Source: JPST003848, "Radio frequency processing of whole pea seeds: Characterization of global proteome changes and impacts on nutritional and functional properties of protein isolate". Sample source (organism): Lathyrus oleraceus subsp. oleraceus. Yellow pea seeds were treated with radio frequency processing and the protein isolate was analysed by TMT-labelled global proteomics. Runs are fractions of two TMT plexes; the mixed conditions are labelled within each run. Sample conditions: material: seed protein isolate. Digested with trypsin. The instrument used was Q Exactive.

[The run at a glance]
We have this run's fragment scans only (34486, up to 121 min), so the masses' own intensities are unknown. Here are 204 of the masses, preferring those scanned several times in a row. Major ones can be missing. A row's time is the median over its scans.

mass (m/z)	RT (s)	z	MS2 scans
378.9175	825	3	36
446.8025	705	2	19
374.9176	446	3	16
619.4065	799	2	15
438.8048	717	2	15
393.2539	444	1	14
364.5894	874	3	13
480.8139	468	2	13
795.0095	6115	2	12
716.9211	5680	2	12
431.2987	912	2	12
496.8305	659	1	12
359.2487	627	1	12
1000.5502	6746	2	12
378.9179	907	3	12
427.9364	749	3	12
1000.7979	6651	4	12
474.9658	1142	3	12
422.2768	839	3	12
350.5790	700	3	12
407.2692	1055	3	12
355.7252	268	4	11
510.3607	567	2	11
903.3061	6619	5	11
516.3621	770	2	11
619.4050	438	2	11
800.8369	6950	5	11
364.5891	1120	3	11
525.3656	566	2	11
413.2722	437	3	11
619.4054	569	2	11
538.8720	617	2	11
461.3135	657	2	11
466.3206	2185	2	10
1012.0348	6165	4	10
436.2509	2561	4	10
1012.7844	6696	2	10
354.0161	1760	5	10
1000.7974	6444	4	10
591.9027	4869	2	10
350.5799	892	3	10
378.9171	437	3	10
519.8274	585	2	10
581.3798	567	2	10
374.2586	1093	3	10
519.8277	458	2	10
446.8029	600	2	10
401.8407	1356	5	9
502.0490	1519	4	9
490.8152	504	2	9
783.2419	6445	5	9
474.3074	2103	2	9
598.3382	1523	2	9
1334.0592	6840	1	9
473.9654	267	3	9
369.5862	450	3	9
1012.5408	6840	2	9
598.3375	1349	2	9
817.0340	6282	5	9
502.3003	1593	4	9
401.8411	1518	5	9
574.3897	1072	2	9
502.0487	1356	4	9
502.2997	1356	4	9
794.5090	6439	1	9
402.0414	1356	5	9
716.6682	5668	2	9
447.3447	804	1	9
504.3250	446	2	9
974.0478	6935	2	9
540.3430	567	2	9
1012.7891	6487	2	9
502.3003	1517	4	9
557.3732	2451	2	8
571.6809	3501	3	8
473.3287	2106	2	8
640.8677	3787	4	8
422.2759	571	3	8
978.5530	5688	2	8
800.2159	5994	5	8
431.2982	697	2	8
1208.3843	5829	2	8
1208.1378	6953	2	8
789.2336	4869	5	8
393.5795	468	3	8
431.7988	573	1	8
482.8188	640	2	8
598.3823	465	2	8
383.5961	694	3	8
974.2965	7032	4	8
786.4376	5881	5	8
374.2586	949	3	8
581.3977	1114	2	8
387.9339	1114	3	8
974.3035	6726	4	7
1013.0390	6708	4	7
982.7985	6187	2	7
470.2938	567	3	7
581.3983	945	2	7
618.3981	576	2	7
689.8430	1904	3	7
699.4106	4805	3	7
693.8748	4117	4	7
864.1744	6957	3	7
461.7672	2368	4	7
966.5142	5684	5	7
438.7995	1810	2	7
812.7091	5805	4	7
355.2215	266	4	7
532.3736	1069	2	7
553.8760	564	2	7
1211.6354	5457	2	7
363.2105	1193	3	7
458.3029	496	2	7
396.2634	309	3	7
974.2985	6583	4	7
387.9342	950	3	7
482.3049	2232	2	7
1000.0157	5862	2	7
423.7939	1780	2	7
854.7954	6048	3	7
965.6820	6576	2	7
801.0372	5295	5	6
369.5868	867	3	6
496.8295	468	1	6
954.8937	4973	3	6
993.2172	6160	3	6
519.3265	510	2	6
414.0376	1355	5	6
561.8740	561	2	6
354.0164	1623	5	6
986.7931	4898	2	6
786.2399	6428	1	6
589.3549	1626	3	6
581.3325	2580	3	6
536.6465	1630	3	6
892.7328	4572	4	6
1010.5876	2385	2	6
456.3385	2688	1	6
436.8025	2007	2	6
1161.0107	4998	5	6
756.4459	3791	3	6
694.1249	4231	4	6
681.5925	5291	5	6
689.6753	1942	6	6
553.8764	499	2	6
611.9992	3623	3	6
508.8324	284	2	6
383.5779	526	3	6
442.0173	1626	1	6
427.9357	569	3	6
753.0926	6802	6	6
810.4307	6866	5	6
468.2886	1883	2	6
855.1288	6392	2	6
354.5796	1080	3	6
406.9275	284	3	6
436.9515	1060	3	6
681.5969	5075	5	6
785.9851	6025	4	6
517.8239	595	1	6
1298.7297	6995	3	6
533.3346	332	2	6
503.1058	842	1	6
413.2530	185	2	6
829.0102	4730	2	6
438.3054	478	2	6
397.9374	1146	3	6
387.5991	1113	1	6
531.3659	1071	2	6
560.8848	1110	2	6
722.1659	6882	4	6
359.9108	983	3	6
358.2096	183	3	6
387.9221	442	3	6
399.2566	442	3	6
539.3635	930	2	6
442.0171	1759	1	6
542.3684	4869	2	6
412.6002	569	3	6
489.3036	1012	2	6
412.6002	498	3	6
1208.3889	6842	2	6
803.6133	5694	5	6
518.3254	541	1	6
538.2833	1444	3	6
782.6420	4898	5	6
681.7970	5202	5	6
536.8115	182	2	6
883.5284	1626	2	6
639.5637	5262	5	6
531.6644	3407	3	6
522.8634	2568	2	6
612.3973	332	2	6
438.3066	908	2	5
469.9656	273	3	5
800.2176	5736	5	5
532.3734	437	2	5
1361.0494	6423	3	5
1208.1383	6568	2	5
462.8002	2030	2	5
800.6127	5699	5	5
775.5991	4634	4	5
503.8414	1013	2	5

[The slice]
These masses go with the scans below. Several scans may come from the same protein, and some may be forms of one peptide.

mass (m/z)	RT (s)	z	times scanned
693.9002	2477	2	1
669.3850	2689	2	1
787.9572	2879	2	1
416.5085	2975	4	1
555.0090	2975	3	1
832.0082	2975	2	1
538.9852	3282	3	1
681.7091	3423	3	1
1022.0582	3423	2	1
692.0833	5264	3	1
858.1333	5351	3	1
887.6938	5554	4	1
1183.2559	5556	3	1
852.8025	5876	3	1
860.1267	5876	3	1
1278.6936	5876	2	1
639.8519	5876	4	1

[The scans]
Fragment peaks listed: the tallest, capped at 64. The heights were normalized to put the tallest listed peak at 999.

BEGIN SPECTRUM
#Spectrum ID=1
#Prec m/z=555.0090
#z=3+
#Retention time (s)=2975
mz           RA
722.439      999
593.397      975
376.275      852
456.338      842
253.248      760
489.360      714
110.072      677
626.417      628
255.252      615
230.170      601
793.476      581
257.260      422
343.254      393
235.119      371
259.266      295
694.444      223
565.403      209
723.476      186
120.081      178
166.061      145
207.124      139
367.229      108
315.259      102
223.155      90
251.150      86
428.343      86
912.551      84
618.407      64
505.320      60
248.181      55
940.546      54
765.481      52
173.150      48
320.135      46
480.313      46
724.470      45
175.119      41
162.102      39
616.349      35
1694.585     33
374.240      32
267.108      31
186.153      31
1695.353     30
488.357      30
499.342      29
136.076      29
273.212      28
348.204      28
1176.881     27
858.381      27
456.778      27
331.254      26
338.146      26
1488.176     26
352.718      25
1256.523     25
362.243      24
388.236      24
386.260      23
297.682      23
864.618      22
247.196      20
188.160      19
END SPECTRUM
Top hit: [TMT6plex]-LIHEAFPHIK[TMT6plex]
Confidence in the match: 99%
Alternatives: none found
Source protein: (+)-6a-hydroxymaackiain 3-O-methyltransferase 1 (HMM1, O24305) (or a close relative)
What each peak is: 110.072 imm(H), 120.081 imm(F), 207.124 int. PH-CO, 223.155 int. IH-CO, 230.170 intact tag, 235.119 int. PH, 251.150 int. IH, 267.108 int. HE, 315.259 a1, 320.135 int. HEA-H2O, 338.146 int. HEA, 343.254 b1, 348.204 int. PHI, 352.718 b4-H2O++, 362.243 y4++, 376.275 y1, 388.236 b5-H2O++, 428.343 a2, 456.338 b2, 489.360 y2, 565.403 a3, 593.397 b3, 626.417 y3, 694.444 a4, 722.439 b4, 723.476 y4, 765.481 a5, 793.476 b5, 912.551 a6, 940.546 b6

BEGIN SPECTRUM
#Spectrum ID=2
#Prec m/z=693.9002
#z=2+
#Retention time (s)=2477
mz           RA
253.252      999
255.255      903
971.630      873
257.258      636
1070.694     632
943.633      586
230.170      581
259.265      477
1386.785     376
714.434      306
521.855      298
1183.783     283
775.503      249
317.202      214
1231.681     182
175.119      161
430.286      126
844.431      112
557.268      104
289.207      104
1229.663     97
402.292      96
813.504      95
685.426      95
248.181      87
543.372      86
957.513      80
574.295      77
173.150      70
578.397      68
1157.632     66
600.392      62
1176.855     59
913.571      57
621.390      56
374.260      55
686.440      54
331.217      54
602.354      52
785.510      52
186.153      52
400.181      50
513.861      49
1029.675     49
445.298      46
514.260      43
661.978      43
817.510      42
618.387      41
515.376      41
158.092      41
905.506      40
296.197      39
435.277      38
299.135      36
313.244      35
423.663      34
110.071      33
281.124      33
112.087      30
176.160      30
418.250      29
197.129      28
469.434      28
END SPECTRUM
Top hit: [TMT6plex]-SLIGNVPSNTR
Confidence in the match: 99%
Alternatives: none found
Source protein: Band 7 domain-containing protein (KIW84_052216, A0A9D5AEM3)
What each peak is: 112.087 imm(R-NH3), 158.092 y1-NH3, 175.119 y1, 230.170 intact tag, 289.207 a1, 317.202 b1, 402.292 a2, 430.286 b2, 515.376 a3, 543.372 b3, 557.268 y5-NH3, 574.295 y5, 600.392 b4, 686.440 a5, 714.434 b5, 785.510 a6, 813.504 b6, 844.431 y8, 957.513 y9, 1386.785 precursor

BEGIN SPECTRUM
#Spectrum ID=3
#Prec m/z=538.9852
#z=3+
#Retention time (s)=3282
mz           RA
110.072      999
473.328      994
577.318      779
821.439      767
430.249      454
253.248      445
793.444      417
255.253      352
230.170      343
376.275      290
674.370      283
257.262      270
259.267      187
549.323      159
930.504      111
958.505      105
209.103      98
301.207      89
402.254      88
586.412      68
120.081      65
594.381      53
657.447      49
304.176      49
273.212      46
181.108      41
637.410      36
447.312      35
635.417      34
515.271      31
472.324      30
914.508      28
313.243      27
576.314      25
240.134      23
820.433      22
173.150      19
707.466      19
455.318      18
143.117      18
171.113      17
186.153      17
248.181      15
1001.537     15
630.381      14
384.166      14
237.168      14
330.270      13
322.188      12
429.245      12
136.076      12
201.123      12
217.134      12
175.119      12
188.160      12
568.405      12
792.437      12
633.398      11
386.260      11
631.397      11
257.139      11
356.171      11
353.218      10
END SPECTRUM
Top hit: [TMT6plex]-AEFPFHAIPK[TMT6plex]
Confidence in the match: 99%
Alternatives: none found
Source protein: Acyl-coenzyme A oxidase 4 (KIW84_034160, A0A9D4Y398)
What each peak is: 110.072 imm(H), 120.081 imm(F), 181.108 int. HA-CO, 209.103 int. HA, 230.170 intact tag, 237.168 y2++, 273.212 a1, 301.207 b1, 322.188 int. HAI, 356.171 int. FHA, 376.275 y1, 402.254 a2, 430.249 b2, 455.318 y2-H2O, 473.328 y2, 515.271 b7++, 549.323 a3, 568.405 y3-H2O, 577.318 b3, 586.412 y3, 657.447 y4, 674.370 b4, 793.444 a5, 821.439 b5, 930.504 a6, 958.505 b6

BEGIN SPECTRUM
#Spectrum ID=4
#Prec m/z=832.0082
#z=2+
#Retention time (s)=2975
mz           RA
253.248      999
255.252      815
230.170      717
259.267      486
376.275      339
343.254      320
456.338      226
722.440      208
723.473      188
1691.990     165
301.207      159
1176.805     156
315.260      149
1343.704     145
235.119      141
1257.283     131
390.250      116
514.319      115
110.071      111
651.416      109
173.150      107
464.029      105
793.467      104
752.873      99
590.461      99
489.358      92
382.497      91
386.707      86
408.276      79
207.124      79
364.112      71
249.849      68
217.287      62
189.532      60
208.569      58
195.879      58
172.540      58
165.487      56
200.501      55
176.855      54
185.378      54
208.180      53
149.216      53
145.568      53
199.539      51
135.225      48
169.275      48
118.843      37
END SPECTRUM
Same neutral mass as scan 1, at another charge and at about the same time. Shared peaks include that scan's b1, b2, b4, y1, y2 and y4.
Top hit: [TMT6plex]-LIHEAFPHIK[TMT6plex]
Confidence in the match: 99%
Alternatives: none found
Source protein: (+)-6a-hydroxymaackiain 3-O-methyltransferase 1 (HMM1, O24305) (or a close relative)
What each peak is: 110.071 imm(H), 230.170 intact tag, 315.260 a1, 343.254 b1, 376.275 y1, 456.338 b2, 489.358 y2, 722.440 b4, 723.473 y4

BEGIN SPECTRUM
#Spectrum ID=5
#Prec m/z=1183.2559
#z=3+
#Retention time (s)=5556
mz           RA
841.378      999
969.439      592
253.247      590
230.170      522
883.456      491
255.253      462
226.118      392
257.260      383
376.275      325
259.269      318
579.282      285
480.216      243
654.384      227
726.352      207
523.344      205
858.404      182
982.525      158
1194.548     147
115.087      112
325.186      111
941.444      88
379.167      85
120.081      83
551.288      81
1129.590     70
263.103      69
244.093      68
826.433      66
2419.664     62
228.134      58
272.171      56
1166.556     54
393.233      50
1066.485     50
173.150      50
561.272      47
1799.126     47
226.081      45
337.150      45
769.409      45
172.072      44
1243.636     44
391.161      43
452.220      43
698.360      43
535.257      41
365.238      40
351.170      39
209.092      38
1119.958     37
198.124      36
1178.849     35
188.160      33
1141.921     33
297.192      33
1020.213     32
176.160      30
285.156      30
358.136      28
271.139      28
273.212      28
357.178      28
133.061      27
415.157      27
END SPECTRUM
Top hit: [+229.1629]-C[+45.9877]TVFDQPQVVGNLTGNENLNFVGGDMFK[+229.1629]
Confidence in the match: 90%
Alternatives: none found
Source protein: (+)-6a-hydroxymaackiain 3-O-methyltransferase 1 (HMM1, O24305)
What each peak is: 120.081 imm(F), 172.072 int. GN, 198.124 int. QP-CO, 226.118 int. QP, 228.134 int. QV, 230.170 intact tag, 244.093 int. DQ, 263.103 int. FD, 271.139 int. VGN, 285.156 int. GNL, 325.186 int. PQV, 351.170 a1, 357.178 int. ENL, 358.136 int. NEN, 376.275 y1, 379.167 b1, 391.161 int. FDQ, 415.157 int. GNEN, 452.220 a2, 480.216 b2, 523.344 y2, 551.288 a3, 561.272 b3-H2O, 579.282 b3, 654.384 y3, 698.360 a4, 726.352 b4, 769.409 y4, 826.433 y5, 841.378 b5, 883.456 y6, 941.444 a6, 969.439 b6, 982.525 y7, 1066.485 b7, 1129.590 y8, 1166.556 a8, 1194.548 b8, 1243.636 y9

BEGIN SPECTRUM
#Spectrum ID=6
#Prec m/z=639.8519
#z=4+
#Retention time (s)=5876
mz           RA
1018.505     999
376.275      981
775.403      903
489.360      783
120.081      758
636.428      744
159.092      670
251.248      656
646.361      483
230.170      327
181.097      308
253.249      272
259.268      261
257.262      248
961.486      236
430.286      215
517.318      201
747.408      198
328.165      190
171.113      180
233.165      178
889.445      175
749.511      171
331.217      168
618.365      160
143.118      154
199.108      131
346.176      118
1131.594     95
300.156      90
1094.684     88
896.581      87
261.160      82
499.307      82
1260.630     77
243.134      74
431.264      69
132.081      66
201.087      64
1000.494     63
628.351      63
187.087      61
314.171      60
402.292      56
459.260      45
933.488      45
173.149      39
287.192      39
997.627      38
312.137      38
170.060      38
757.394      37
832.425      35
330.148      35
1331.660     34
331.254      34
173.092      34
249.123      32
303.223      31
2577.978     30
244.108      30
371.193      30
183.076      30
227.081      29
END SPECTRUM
Top hit: [TMT6plex]-TVSEEWGIEAMPTFLFLK[TMT6plex]
Confidence in the match: 99%
Alternatives: none found
Source protein: Thioredoxin h (KIW84_050489, Q8GUR9)
What each peak is: 120.081 imm(F), 143.118 int. GI-CO, 159.092 imm(W), 171.113 int. GI, 173.092 int. EA-CO, 181.097 int. PT-H2O, 183.076 int. EA-H2O, 199.108 int. PT, 201.087 int. EA, 230.170 intact tag, 233.165 int. FL-CO, 243.134 int. IE, 244.108 int. WG, 249.123 int. TF, 261.160 int. FL, 300.156 int. GIE, 303.223 a1, 312.137 int. MPT-H2O, 314.171 int. IEA, 328.165 int. PTF-H2O, 330.148 int. MPT, 331.217 b1, 346.176 int. PTF, 371.193 int. GIEA, 376.275 y1, 402.292 a2, 430.286 b2, 459.260 int. PTFL, 489.360 y2, 499.307 b3-H2O, 517.318 b3, 618.365 a4, 628.351 b4-H2O, 636.428 y3, 646.361 b4, 747.408 a5, 749.511 y4, 757.394 b5-H2O, 775.403 b5, 896.581 y5, 933.488 a6, 961.486 b6, 997.627 y6, 1000.494 b7-H2O, 1018.505 b7, 1094.684 y7, 1131.594 b8, 1260.630 b9, 1331.660 b10

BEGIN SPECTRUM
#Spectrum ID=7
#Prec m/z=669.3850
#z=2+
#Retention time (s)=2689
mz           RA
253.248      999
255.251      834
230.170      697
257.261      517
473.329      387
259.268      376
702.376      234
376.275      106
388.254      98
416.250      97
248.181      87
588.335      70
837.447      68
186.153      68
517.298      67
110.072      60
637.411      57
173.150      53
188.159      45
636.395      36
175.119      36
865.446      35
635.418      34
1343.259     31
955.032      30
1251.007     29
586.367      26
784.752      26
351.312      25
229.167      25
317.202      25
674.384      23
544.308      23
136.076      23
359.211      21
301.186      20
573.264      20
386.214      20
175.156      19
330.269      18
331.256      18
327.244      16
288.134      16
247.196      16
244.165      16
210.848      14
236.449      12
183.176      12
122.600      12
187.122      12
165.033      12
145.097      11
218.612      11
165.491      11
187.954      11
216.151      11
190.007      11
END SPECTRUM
Top hit: [TMT6plex]-WTANYPK[TMT6plex]
Confidence in the match: 99%
Alternatives: none found
Source protein: Eukaryotic translation initiation factor 4E-1 (eIF4E, Q0GRC4)
What each peak is: 136.076 imm(Y), 230.170 intact tag, 376.275 y1, 388.254 a1, 416.250 b1, 473.329 y2, 517.298 b2, 588.335 b3, 636.395 y3, 674.384 a4, 702.376 b4, 837.447 a5, 865.446 b5

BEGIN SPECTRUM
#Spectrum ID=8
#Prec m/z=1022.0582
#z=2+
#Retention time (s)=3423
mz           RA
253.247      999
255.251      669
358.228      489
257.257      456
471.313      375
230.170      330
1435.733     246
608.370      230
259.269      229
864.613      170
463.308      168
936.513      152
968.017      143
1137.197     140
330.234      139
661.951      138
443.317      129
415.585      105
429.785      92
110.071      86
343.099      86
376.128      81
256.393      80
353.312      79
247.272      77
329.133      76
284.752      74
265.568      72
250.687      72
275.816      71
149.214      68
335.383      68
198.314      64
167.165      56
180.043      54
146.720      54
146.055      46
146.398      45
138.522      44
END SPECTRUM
Top hit: [TMT6plex]-GALHPSSLDMWGVSK[TMT6plex]
Confidence in the match: 90%
Alternatives: none found
Source protein: (+)-6a-hydroxymaackiain 3-O-methyltransferase 1 (HMM1, O24305)
What each peak is: 110.071 imm(H), 230.170 intact tag, 330.234 a2, 358.228 b2, 443.317 a3, 463.308 y2, 471.313 b3, 608.370 b4, 936.513 y6, 1435.733 y11

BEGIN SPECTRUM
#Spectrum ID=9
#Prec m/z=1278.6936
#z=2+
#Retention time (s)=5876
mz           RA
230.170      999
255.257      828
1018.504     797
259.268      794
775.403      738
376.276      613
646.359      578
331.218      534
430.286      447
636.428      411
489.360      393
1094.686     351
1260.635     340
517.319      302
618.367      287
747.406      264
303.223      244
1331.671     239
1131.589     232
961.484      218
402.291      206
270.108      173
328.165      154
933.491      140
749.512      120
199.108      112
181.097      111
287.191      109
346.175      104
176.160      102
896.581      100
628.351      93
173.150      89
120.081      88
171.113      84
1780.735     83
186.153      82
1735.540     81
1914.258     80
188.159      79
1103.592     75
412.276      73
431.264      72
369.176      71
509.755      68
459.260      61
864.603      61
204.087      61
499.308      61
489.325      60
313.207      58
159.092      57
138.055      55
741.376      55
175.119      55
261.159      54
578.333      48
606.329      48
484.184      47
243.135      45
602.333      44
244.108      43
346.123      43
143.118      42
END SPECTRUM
Same neutral mass as scan 6, in a different charge state and at about the same time. Shared peaks include scan 6's b9, b10, y1, y2, y3, y4, y5 and y7.
Top hit: [TMT6plex]-TVSEEWGIEAMPTFLFLK[TMT6plex]
Confidence in the match: 99%
Alternatives: none found
Source protein: Thioredoxin h (KIW84_050489, Q8GUR9)
What each peak is: 120.081 imm(F), 143.118 int. GI-CO, 159.092 imm(W), 171.113 int. GI, 181.097 int. PT-H2O, 199.108 int. PT, 230.170 intact tag, 243.135 int. IE, 244.108 int. WG, 261.159 int. FL, 303.223 a1, 328.165 int. PTF-H2O, 331.218 b1, 346.123 int. SEE, 346.175 int. PTF, 376.276 y1, 402.291 a2, 412.276 b2-H2O, 430.286 b2, 459.260 int. PTFL, 489.325 a3, 489.360 y2, 499.308 b3-H2O, 517.319 b3, 606.329 int. PTFLF, 618.367 a4, 628.351 b4-H2O, 636.428 y3, 646.359 b4, 747.406 a5, 749.512 y4, 775.403 b5, 896.581 y5, 933.491 a6, 961.484 b6, 1018.504 b7, 1094.686 y7, 1103.592 a8, 1131.589 b8, 1260.635 b9, 1331.671 b10

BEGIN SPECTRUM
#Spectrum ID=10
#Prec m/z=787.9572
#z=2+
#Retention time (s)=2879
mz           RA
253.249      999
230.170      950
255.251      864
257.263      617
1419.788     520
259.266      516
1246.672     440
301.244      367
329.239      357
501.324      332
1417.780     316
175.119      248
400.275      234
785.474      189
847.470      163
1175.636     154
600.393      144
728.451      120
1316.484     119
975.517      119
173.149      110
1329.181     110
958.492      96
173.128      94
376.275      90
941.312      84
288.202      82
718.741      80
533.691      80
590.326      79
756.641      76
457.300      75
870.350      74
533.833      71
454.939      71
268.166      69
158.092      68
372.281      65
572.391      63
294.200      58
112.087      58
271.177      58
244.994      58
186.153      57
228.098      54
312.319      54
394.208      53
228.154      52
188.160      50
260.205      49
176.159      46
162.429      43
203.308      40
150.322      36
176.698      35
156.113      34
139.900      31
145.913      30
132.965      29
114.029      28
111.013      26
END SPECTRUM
Top hit: [TMT6plex]-VATVQGLSGTGSLR
Confidence in the match: 99%
Alternatives: none found
Source protein: Aspartate aminotransferase (KIW84_060753, A0A9D4W2A0)
What each peak is: 112.087 imm(R-NH3), 158.092 y1-NH3, 175.119 y1, 230.170 intact tag, 271.177 y2-NH3, 288.202 y2, 301.244 a1, 329.239 b1, 372.281 a2, 400.275 b2, 501.324 b3, 590.326 y6, 600.393 b4, 728.451 b5, 785.474 b6, 847.470 y9, 958.492 y10-NH3, 975.517 y10, 1175.636 y12, 1246.672 y13

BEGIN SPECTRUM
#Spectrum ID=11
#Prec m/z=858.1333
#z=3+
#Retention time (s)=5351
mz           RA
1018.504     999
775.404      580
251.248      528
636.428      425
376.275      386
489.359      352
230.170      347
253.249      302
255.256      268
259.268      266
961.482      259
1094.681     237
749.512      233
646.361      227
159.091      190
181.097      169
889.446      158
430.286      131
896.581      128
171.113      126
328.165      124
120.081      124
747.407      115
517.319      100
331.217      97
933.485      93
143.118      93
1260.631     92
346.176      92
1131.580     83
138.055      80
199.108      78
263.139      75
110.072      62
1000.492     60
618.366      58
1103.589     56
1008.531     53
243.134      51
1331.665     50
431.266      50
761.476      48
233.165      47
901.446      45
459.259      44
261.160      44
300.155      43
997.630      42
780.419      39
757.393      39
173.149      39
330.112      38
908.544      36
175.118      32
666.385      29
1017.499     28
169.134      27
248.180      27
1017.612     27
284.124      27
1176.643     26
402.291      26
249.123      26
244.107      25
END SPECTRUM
Compared with scan 6, this peptide measures about 16.00 Da heavier. Shared peaks include that scan's b10, y1, y2, y3, y4, y5, y6 and y7.
Top hit: [TMT6plex]-TVSEEWGIEAM[Oxidation]PTFLFLK[TMT6plex]
Confidence in the match: 99%
Alternatives: none found
Source protein: Thioredoxin h (KIW84_050489, Q8GUR9)
What each peak is: 120.081 imm(F), 143.118 int. GI-CO, 159.091 imm(W), 171.113 int. GI, 181.097 int. PT-H2O, 199.108 int. PT, 230.170 intact tag, 233.165 int. FL-CO, 243.134 int. IE, 244.107 int. WG, 249.123 int. TF, 261.160 int. FL, 300.155 int. GIE, 328.165 int. PTF-H2O, 331.217 b1, 346.176 int. PTF, 376.275 y1, 402.291 a2, 430.286 b2, 459.259 int. PTFL, 489.359 y2, 517.319 b3, 618.366 a4, 636.428 y3, 646.361 b4, 747.407 a5, 749.512 y4, 757.393 b5-H2O, 775.404 b5, 896.581 y5, 933.485 a6, 961.482 b6, 997.630 y6, 1000.492 b7-H2O, 1018.504 b7, 1094.681 y7, 1103.589 a8, 1131.580 b8, 1260.631 b9, 1331.665 b10

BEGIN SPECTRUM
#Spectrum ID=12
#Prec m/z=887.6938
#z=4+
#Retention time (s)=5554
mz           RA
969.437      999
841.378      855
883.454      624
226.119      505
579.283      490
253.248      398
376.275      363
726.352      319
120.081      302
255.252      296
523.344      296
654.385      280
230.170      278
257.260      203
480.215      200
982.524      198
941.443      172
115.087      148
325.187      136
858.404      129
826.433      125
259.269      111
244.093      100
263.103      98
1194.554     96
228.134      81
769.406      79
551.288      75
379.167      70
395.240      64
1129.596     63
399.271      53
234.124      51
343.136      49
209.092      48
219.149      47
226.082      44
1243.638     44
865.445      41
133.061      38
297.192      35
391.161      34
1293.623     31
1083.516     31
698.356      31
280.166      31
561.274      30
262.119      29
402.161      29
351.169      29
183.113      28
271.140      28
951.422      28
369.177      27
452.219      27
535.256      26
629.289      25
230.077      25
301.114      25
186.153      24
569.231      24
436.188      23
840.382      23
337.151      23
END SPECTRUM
The same neutral mass as scan 5, in a different charge state and at about the same time. Shared peaks include scan 5's y2, y3, y4, y5, y6, y7, y8 and y9.
Top hit: [+229.1629]-C[+45.9877]TVFDQPQVVGNLTGNENLNFVGGDMFK[+229.1629]
Confidence in the match: 90%
Alternatives: none found
Source protein: (+)-6a-hydroxymaackiain 3-O-methyltransferase 1 (HMM1, O24305)
What each peak is: 120.081 imm(F), 226.119 int. QP, 228.134 int. QV, 230.077 int. GGD, 230.170 intact tag, 234.124 int. NF-CO, 244.093 int. DQ, 262.119 int. NF, 263.103 int. FD, 271.140 int. VGN, 301.114 int. GNE, 325.187 int. PQV, 351.169 a1, 376.275 y1, 379.167 b1, 391.161 int. FDQ, 402.161 int. TGNE, 452.219 a2, 480.215 b2, 523.344 y2, 551.288 a3, 561.274 b3-H2O, 579.283 b3, 654.385 y3, 698.356 a4, 726.352 b4, 769.406 y4, 826.433 y5, 841.378 b5, 865.445 y6-H2O, 883.454 y6, 941.443 a6, 951.422 b6-H2O, 969.437 b6, 982.524 y7, 1129.596 y8, 1194.554 b8, 1243.638 y9, 1293.623 b9

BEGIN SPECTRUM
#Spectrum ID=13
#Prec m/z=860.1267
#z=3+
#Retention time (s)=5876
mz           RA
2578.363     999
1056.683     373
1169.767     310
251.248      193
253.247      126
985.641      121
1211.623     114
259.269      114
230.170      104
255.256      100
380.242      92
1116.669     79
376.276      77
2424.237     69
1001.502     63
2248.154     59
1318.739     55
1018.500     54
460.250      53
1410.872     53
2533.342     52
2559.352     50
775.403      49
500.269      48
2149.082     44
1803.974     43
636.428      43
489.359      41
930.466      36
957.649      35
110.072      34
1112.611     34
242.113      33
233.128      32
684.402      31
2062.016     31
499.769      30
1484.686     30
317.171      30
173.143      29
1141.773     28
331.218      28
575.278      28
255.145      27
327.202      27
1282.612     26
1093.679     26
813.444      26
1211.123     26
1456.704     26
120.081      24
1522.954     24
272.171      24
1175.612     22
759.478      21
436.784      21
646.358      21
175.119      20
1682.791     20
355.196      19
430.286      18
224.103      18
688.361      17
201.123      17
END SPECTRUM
Top hit: [TMT6plex]-TVSEEWGIEAMPTFLFLK[TMT6plex] with a sodium ion in place of a proton (+21.982 Da); the site is not settled
Confidence in the match: 40%
Alternatives: none found
Source protein: Thioredoxin h (KIW84_050489, Q8GUR9), if the peptide is right
What each peak is: 120.081 imm(F), 230.170 intact tag, 331.218 b1, 376.276 y1, 430.286 b2, 489.359 y2, 636.428 y3, 646.358 b4, 775.403 b5, 1018.500 b7, 1282.612 b9, 1484.686 b11, 1682.791 b13, 1803.974 y13, 2149.082 y16, 2248.154 y17, 2578.363 precursor

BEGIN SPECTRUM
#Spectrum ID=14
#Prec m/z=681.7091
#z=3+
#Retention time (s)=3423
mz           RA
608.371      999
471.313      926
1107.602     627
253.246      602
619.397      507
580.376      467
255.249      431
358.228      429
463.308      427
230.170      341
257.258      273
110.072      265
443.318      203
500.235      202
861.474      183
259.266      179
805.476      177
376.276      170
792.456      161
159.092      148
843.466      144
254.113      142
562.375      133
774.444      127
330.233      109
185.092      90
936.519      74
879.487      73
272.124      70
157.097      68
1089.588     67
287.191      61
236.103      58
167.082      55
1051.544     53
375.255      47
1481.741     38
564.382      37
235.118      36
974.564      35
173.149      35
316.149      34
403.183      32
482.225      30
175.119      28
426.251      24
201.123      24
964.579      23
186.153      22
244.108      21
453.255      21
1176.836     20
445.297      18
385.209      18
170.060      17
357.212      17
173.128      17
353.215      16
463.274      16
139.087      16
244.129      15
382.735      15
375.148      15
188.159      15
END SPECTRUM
The same neutral mass as scan 8, in a different charge state and at about the same time. Recurring here: scan 8's b2, b3, b4, y2 and y6.
Top hit: [TMT6plex]-GALHPSSLDMWGVSK[TMT6plex]
Confidence in the match: 99%
Alternatives: none found
Source protein: (+)-6a-hydroxymaackiain 3-O-methyltransferase 1 (HMM1, O24305)
What each peak is: 110.072 imm(H), 157.097 int. GV, 159.092 imm(W), 167.082 int. PS-H2O, 173.128 int. SL-CO, 185.092 int. PS, 201.123 int. SL, 230.170 intact tag, 235.118 int. HP, 244.108 int. WG, 244.129 int. GVS, 254.113 int. PSS-H2O, 272.124 int. PSS, 287.191 b1, 316.149 int. SLD, 330.233 a2, 353.215 b5++, 358.228 b2, 375.148 int. MWG, 376.276 y1, 385.209 int. PSSL, 403.183 int. SSLD, 443.318 a3, 445.297 y2-H2O, 463.308 y2, 471.313 b3, 500.235 int. PSSLD, 562.375 y3, 580.376 a4, 608.371 b4, 619.397 y4, 774.444 b6-H2O, 792.456 b6, 805.476 y5, 861.474 b7-H2O, 879.487 b7, 936.519 y6, 974.564 b8-H2O, 1051.544 y7, 1089.588 b9-H2O, 1107.602 b9, 1481.741 b12

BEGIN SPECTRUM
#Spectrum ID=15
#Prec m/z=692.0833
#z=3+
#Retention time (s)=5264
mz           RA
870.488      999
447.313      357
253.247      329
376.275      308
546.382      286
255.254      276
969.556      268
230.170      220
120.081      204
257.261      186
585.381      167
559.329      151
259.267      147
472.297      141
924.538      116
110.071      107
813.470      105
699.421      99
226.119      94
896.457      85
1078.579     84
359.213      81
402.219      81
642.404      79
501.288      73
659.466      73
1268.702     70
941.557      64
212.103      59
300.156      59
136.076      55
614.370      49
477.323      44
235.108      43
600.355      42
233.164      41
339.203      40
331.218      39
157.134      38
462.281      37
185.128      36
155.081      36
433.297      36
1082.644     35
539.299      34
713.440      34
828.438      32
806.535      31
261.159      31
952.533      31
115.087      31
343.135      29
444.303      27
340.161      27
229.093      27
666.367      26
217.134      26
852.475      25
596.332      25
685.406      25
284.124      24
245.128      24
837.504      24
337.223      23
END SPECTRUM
Top hit: [TMT6plex]-ELLGGNGVLADFLVAK[TMT6plex]
Confidence in the match: 99%
Alternatives: none found
Source protein: Acyl-coenzyme A oxidase 4 (KIW84_034160, A0A9D4Y398)
What each peak is: 120.081 imm(F), 157.134 int. LA-CO, 185.128 int. LA, 229.093 int. GGN, 230.170 intact tag, 233.164 int. FL-CO, 261.159 int. FL, 300.156 int. LAD, 331.218 a1, 359.213 b1, 376.275 y1, 444.303 a2, 447.313 y2, 472.297 b2, 546.382 y3, 585.381 b3, 642.404 b4, 659.466 y4, 699.421 b5, 806.535 y5, 813.470 b6, 852.475 b7-H2O, 870.488 b7, 941.557 a8, 952.533 b8-NH3, 969.556 b8, 1082.644 b9, 1268.702 b11

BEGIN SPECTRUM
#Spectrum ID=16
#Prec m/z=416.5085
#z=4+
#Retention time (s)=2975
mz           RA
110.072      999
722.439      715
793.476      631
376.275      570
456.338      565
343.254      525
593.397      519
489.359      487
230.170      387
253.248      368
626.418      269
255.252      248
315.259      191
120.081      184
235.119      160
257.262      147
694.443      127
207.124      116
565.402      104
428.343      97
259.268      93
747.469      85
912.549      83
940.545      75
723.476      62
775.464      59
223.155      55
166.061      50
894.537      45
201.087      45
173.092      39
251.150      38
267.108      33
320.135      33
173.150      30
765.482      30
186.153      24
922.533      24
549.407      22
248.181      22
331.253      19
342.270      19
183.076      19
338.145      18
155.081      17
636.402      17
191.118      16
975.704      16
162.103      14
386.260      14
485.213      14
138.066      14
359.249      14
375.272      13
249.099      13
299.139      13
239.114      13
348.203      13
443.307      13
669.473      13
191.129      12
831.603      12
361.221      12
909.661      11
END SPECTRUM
The same neutral mass as scan 1, in a different charge state and at about the same time. Shared peaks include that scan's b3, b4, b5, b6, y1, y2, y3 and y4.
Top hit: [TMT6plex]-LIHEAFPHIK[TMT6plex]
Confidence in the match: 99%
Alternatives: none found
Source protein: (+)-6a-hydroxymaackiain 3-O-methyltransferase 1 (HMM1, O24305) (or a close relative)
What each peak is: 110.072 imm(H), 120.081 imm(F), 173.092 int. EA-CO, 183.076 int. EA-H2O, 201.087 int. EA, 207.124 int. PH-CO, 223.155 int. IH-CO, 230.170 intact tag, 235.119 int. PH, 239.114 int. HE-CO, 249.099 int. HE-H2O, 251.150 int. IH, 267.108 int. HE, 315.259 a1, 320.135 int. HEA-H2O, 338.145 int. HEA, 343.254 b1, 348.203 int. PHI, 359.249 y1-NH3, 376.275 y1, 428.343 a2, 456.338 b2, 485.213 int. HEAF, 489.359 y2, 565.402 a3, 593.397 b3, 626.418 y3, 694.443 a4, 722.439 b4, 723.476 y4, 765.482 a5, 775.464 b5-H2O, 793.476 b5, 912.549 a6, 922.533 b6-H2O, 940.545 b6

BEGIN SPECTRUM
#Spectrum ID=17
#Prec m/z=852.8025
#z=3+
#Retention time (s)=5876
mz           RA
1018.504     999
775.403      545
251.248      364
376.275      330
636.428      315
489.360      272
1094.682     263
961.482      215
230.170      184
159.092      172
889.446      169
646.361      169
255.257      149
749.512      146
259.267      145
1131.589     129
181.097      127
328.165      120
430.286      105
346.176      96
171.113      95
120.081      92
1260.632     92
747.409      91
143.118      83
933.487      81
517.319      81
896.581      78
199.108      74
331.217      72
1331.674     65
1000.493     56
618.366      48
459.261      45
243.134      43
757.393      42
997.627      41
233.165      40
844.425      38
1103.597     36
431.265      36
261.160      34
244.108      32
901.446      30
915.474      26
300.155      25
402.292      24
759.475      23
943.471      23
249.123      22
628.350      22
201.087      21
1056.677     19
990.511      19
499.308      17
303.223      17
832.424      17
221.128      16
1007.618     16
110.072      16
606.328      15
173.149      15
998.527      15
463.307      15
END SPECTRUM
The same neutral mass as scan 6, at another charge and at about the same time. Recurring here: that scan's b10, y1, y2, y3, y4, y5, y6 and y7.
Top hit: [TMT6plex]-TVSEEWGIEAMPTFLFLK[TMT6plex]
Confidence in the match: 99%
Alternatives: none found
Source protein: Thioredoxin h (KIW84_050489, Q8GUR9)
What each peak is: 120.081 imm(F), 143.118 int. GI-CO, 159.092 imm(W), 171.113 int. GI, 181.097 int. PT-H2O, 199.108 int. PT, 201.087 int. EA, 221.128 int. TF-CO, 230.170 intact tag, 233.165 int. FL-CO, 243.134 int. IE, 244.108 int. WG, 249.123 int. TF, 261.160 int. FL, 300.155 int. GIE, 303.223 a1, 328.165 int. PTF-H2O, 331.217 b1, 346.176 int. PTF, 376.275 y1, 402.292 a2, 430.286 b2, 459.261 int. PTFL, 489.360 y2, 517.319 b3, 606.328 int. PTFLF, 618.366 a4, 628.350 b4-H2O, 636.428 y3, 646.361 b4, 747.409 a5, 749.512 y4, 757.393 b5-H2O, 775.403 b5, 896.581 y5, 933.487 a6, 943.471 b6-H2O, 961.482 b6, 990.511 a7, 997.627 y6, 1000.493 b7-H2O, 1018.504 b7, 1094.682 y7, 1103.597 a8, 1131.589 b8, 1260.632 b9, 1331.674 b10

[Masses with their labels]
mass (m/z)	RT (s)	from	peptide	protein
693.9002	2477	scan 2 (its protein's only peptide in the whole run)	[TMT6plex]-SLIGNVPSNTR	Band 7 domain-containing protein (A0A9D5AEM3) (rests on one peptide)
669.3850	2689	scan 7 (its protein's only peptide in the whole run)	[TMT6plex]-WTANYPK[TMT6plex]	eIF4E (rests on one peptide)
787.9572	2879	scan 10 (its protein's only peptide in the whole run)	[TMT6plex]-VATVQGLSGTGSLR	Aspartate aminotransferase (A0A9D4W2A0) (rests on one peptide)
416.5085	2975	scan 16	[TMT6plex]-LIHEAFPHIK[TMT6plex]	HMM1 (or a close relative)
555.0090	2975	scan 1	[TMT6plex]-LIHEAFPHIK[TMT6plex]	HMM1 (or a close relative)
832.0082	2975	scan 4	[TMT6plex]-LIHEAFPHIK[TMT6plex]	HMM1 (or a close relative)
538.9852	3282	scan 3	[TMT6plex]-AEFPFHAIPK[TMT6plex]	Acyl-coenzyme A oxidase 4 (A0A9D4Y398)
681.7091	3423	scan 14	[TMT6plex]-GALHPSSLDMWGVSK[TMT6plex]	HMM1
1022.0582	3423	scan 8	[TMT6plex]-GALHPSSLDMWGVSK[TMT6plex]	HMM1
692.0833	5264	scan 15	[TMT6plex]-ELLGGNGVLADFLVAK[TMT6plex]	Acyl-coenzyme A oxidase 4 (A0A9D4Y398)
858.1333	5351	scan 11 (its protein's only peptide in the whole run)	[TMT6plex]-TVSEEWGIEAM[Oxidation]PTFLFLK[TMT6plex]	Thioredoxin h (Q8GUR9) (rests on one peptide)
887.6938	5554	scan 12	[+229.1629]-C[+45.9877]TVFDQPQVVGNLTGNENLNFVGGDMFK[+229.1629]	HMM1
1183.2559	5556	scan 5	[+229.1629]-C[+45.9877]TVFDQPQVVGNLTGNENLNFVGGDMFK[+229.1629]	HMM1
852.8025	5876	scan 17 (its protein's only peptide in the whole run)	[TMT6plex]-TVSEEWGIEAMPTFLFLK[TMT6plex]	Thioredoxin h (Q8GUR9) (rests on one peptide)
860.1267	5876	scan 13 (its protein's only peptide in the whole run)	[TMT6plex]-TVSEEWGIEAMPTFLFLK[TMT6plex], carrying a sodium ion in place of a proton (+21.982 Da) at an undetermined site (only a guess)	Thioredoxin h (Q8GUR9), if the peptide is right (rests on one peptide)
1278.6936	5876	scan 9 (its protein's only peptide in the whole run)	[TMT6plex]-TVSEEWGIEAMPTFLFLK[TMT6plex]	Thioredoxin h (Q8GUR9) (rests on one peptide)
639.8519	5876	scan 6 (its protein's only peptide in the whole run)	[TMT6plex]-TVSEEWGIEAMPTFLFLK[TMT6plex]	Thioredoxin h (Q8GUR9) (rests on one peptide)

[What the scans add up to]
- Scans 1, 4, 5, 8, 12, 14 and 16: 3 peptides of (+)-6a-hydroxymaackiain 3-O-methyltransferase 1 (HMM1, O24305). These scans cover residues 123-137 and 212-249 of its 360 residues. 1 of the peptides could also come from a close relative.
- Scans 3 and 15: 2 peptides of Acyl-coenzyme A oxidase 4 (KIW84_034160, A0A9D4Y398). These scans cover residues 81-90 and 377-392 of its 433 residues.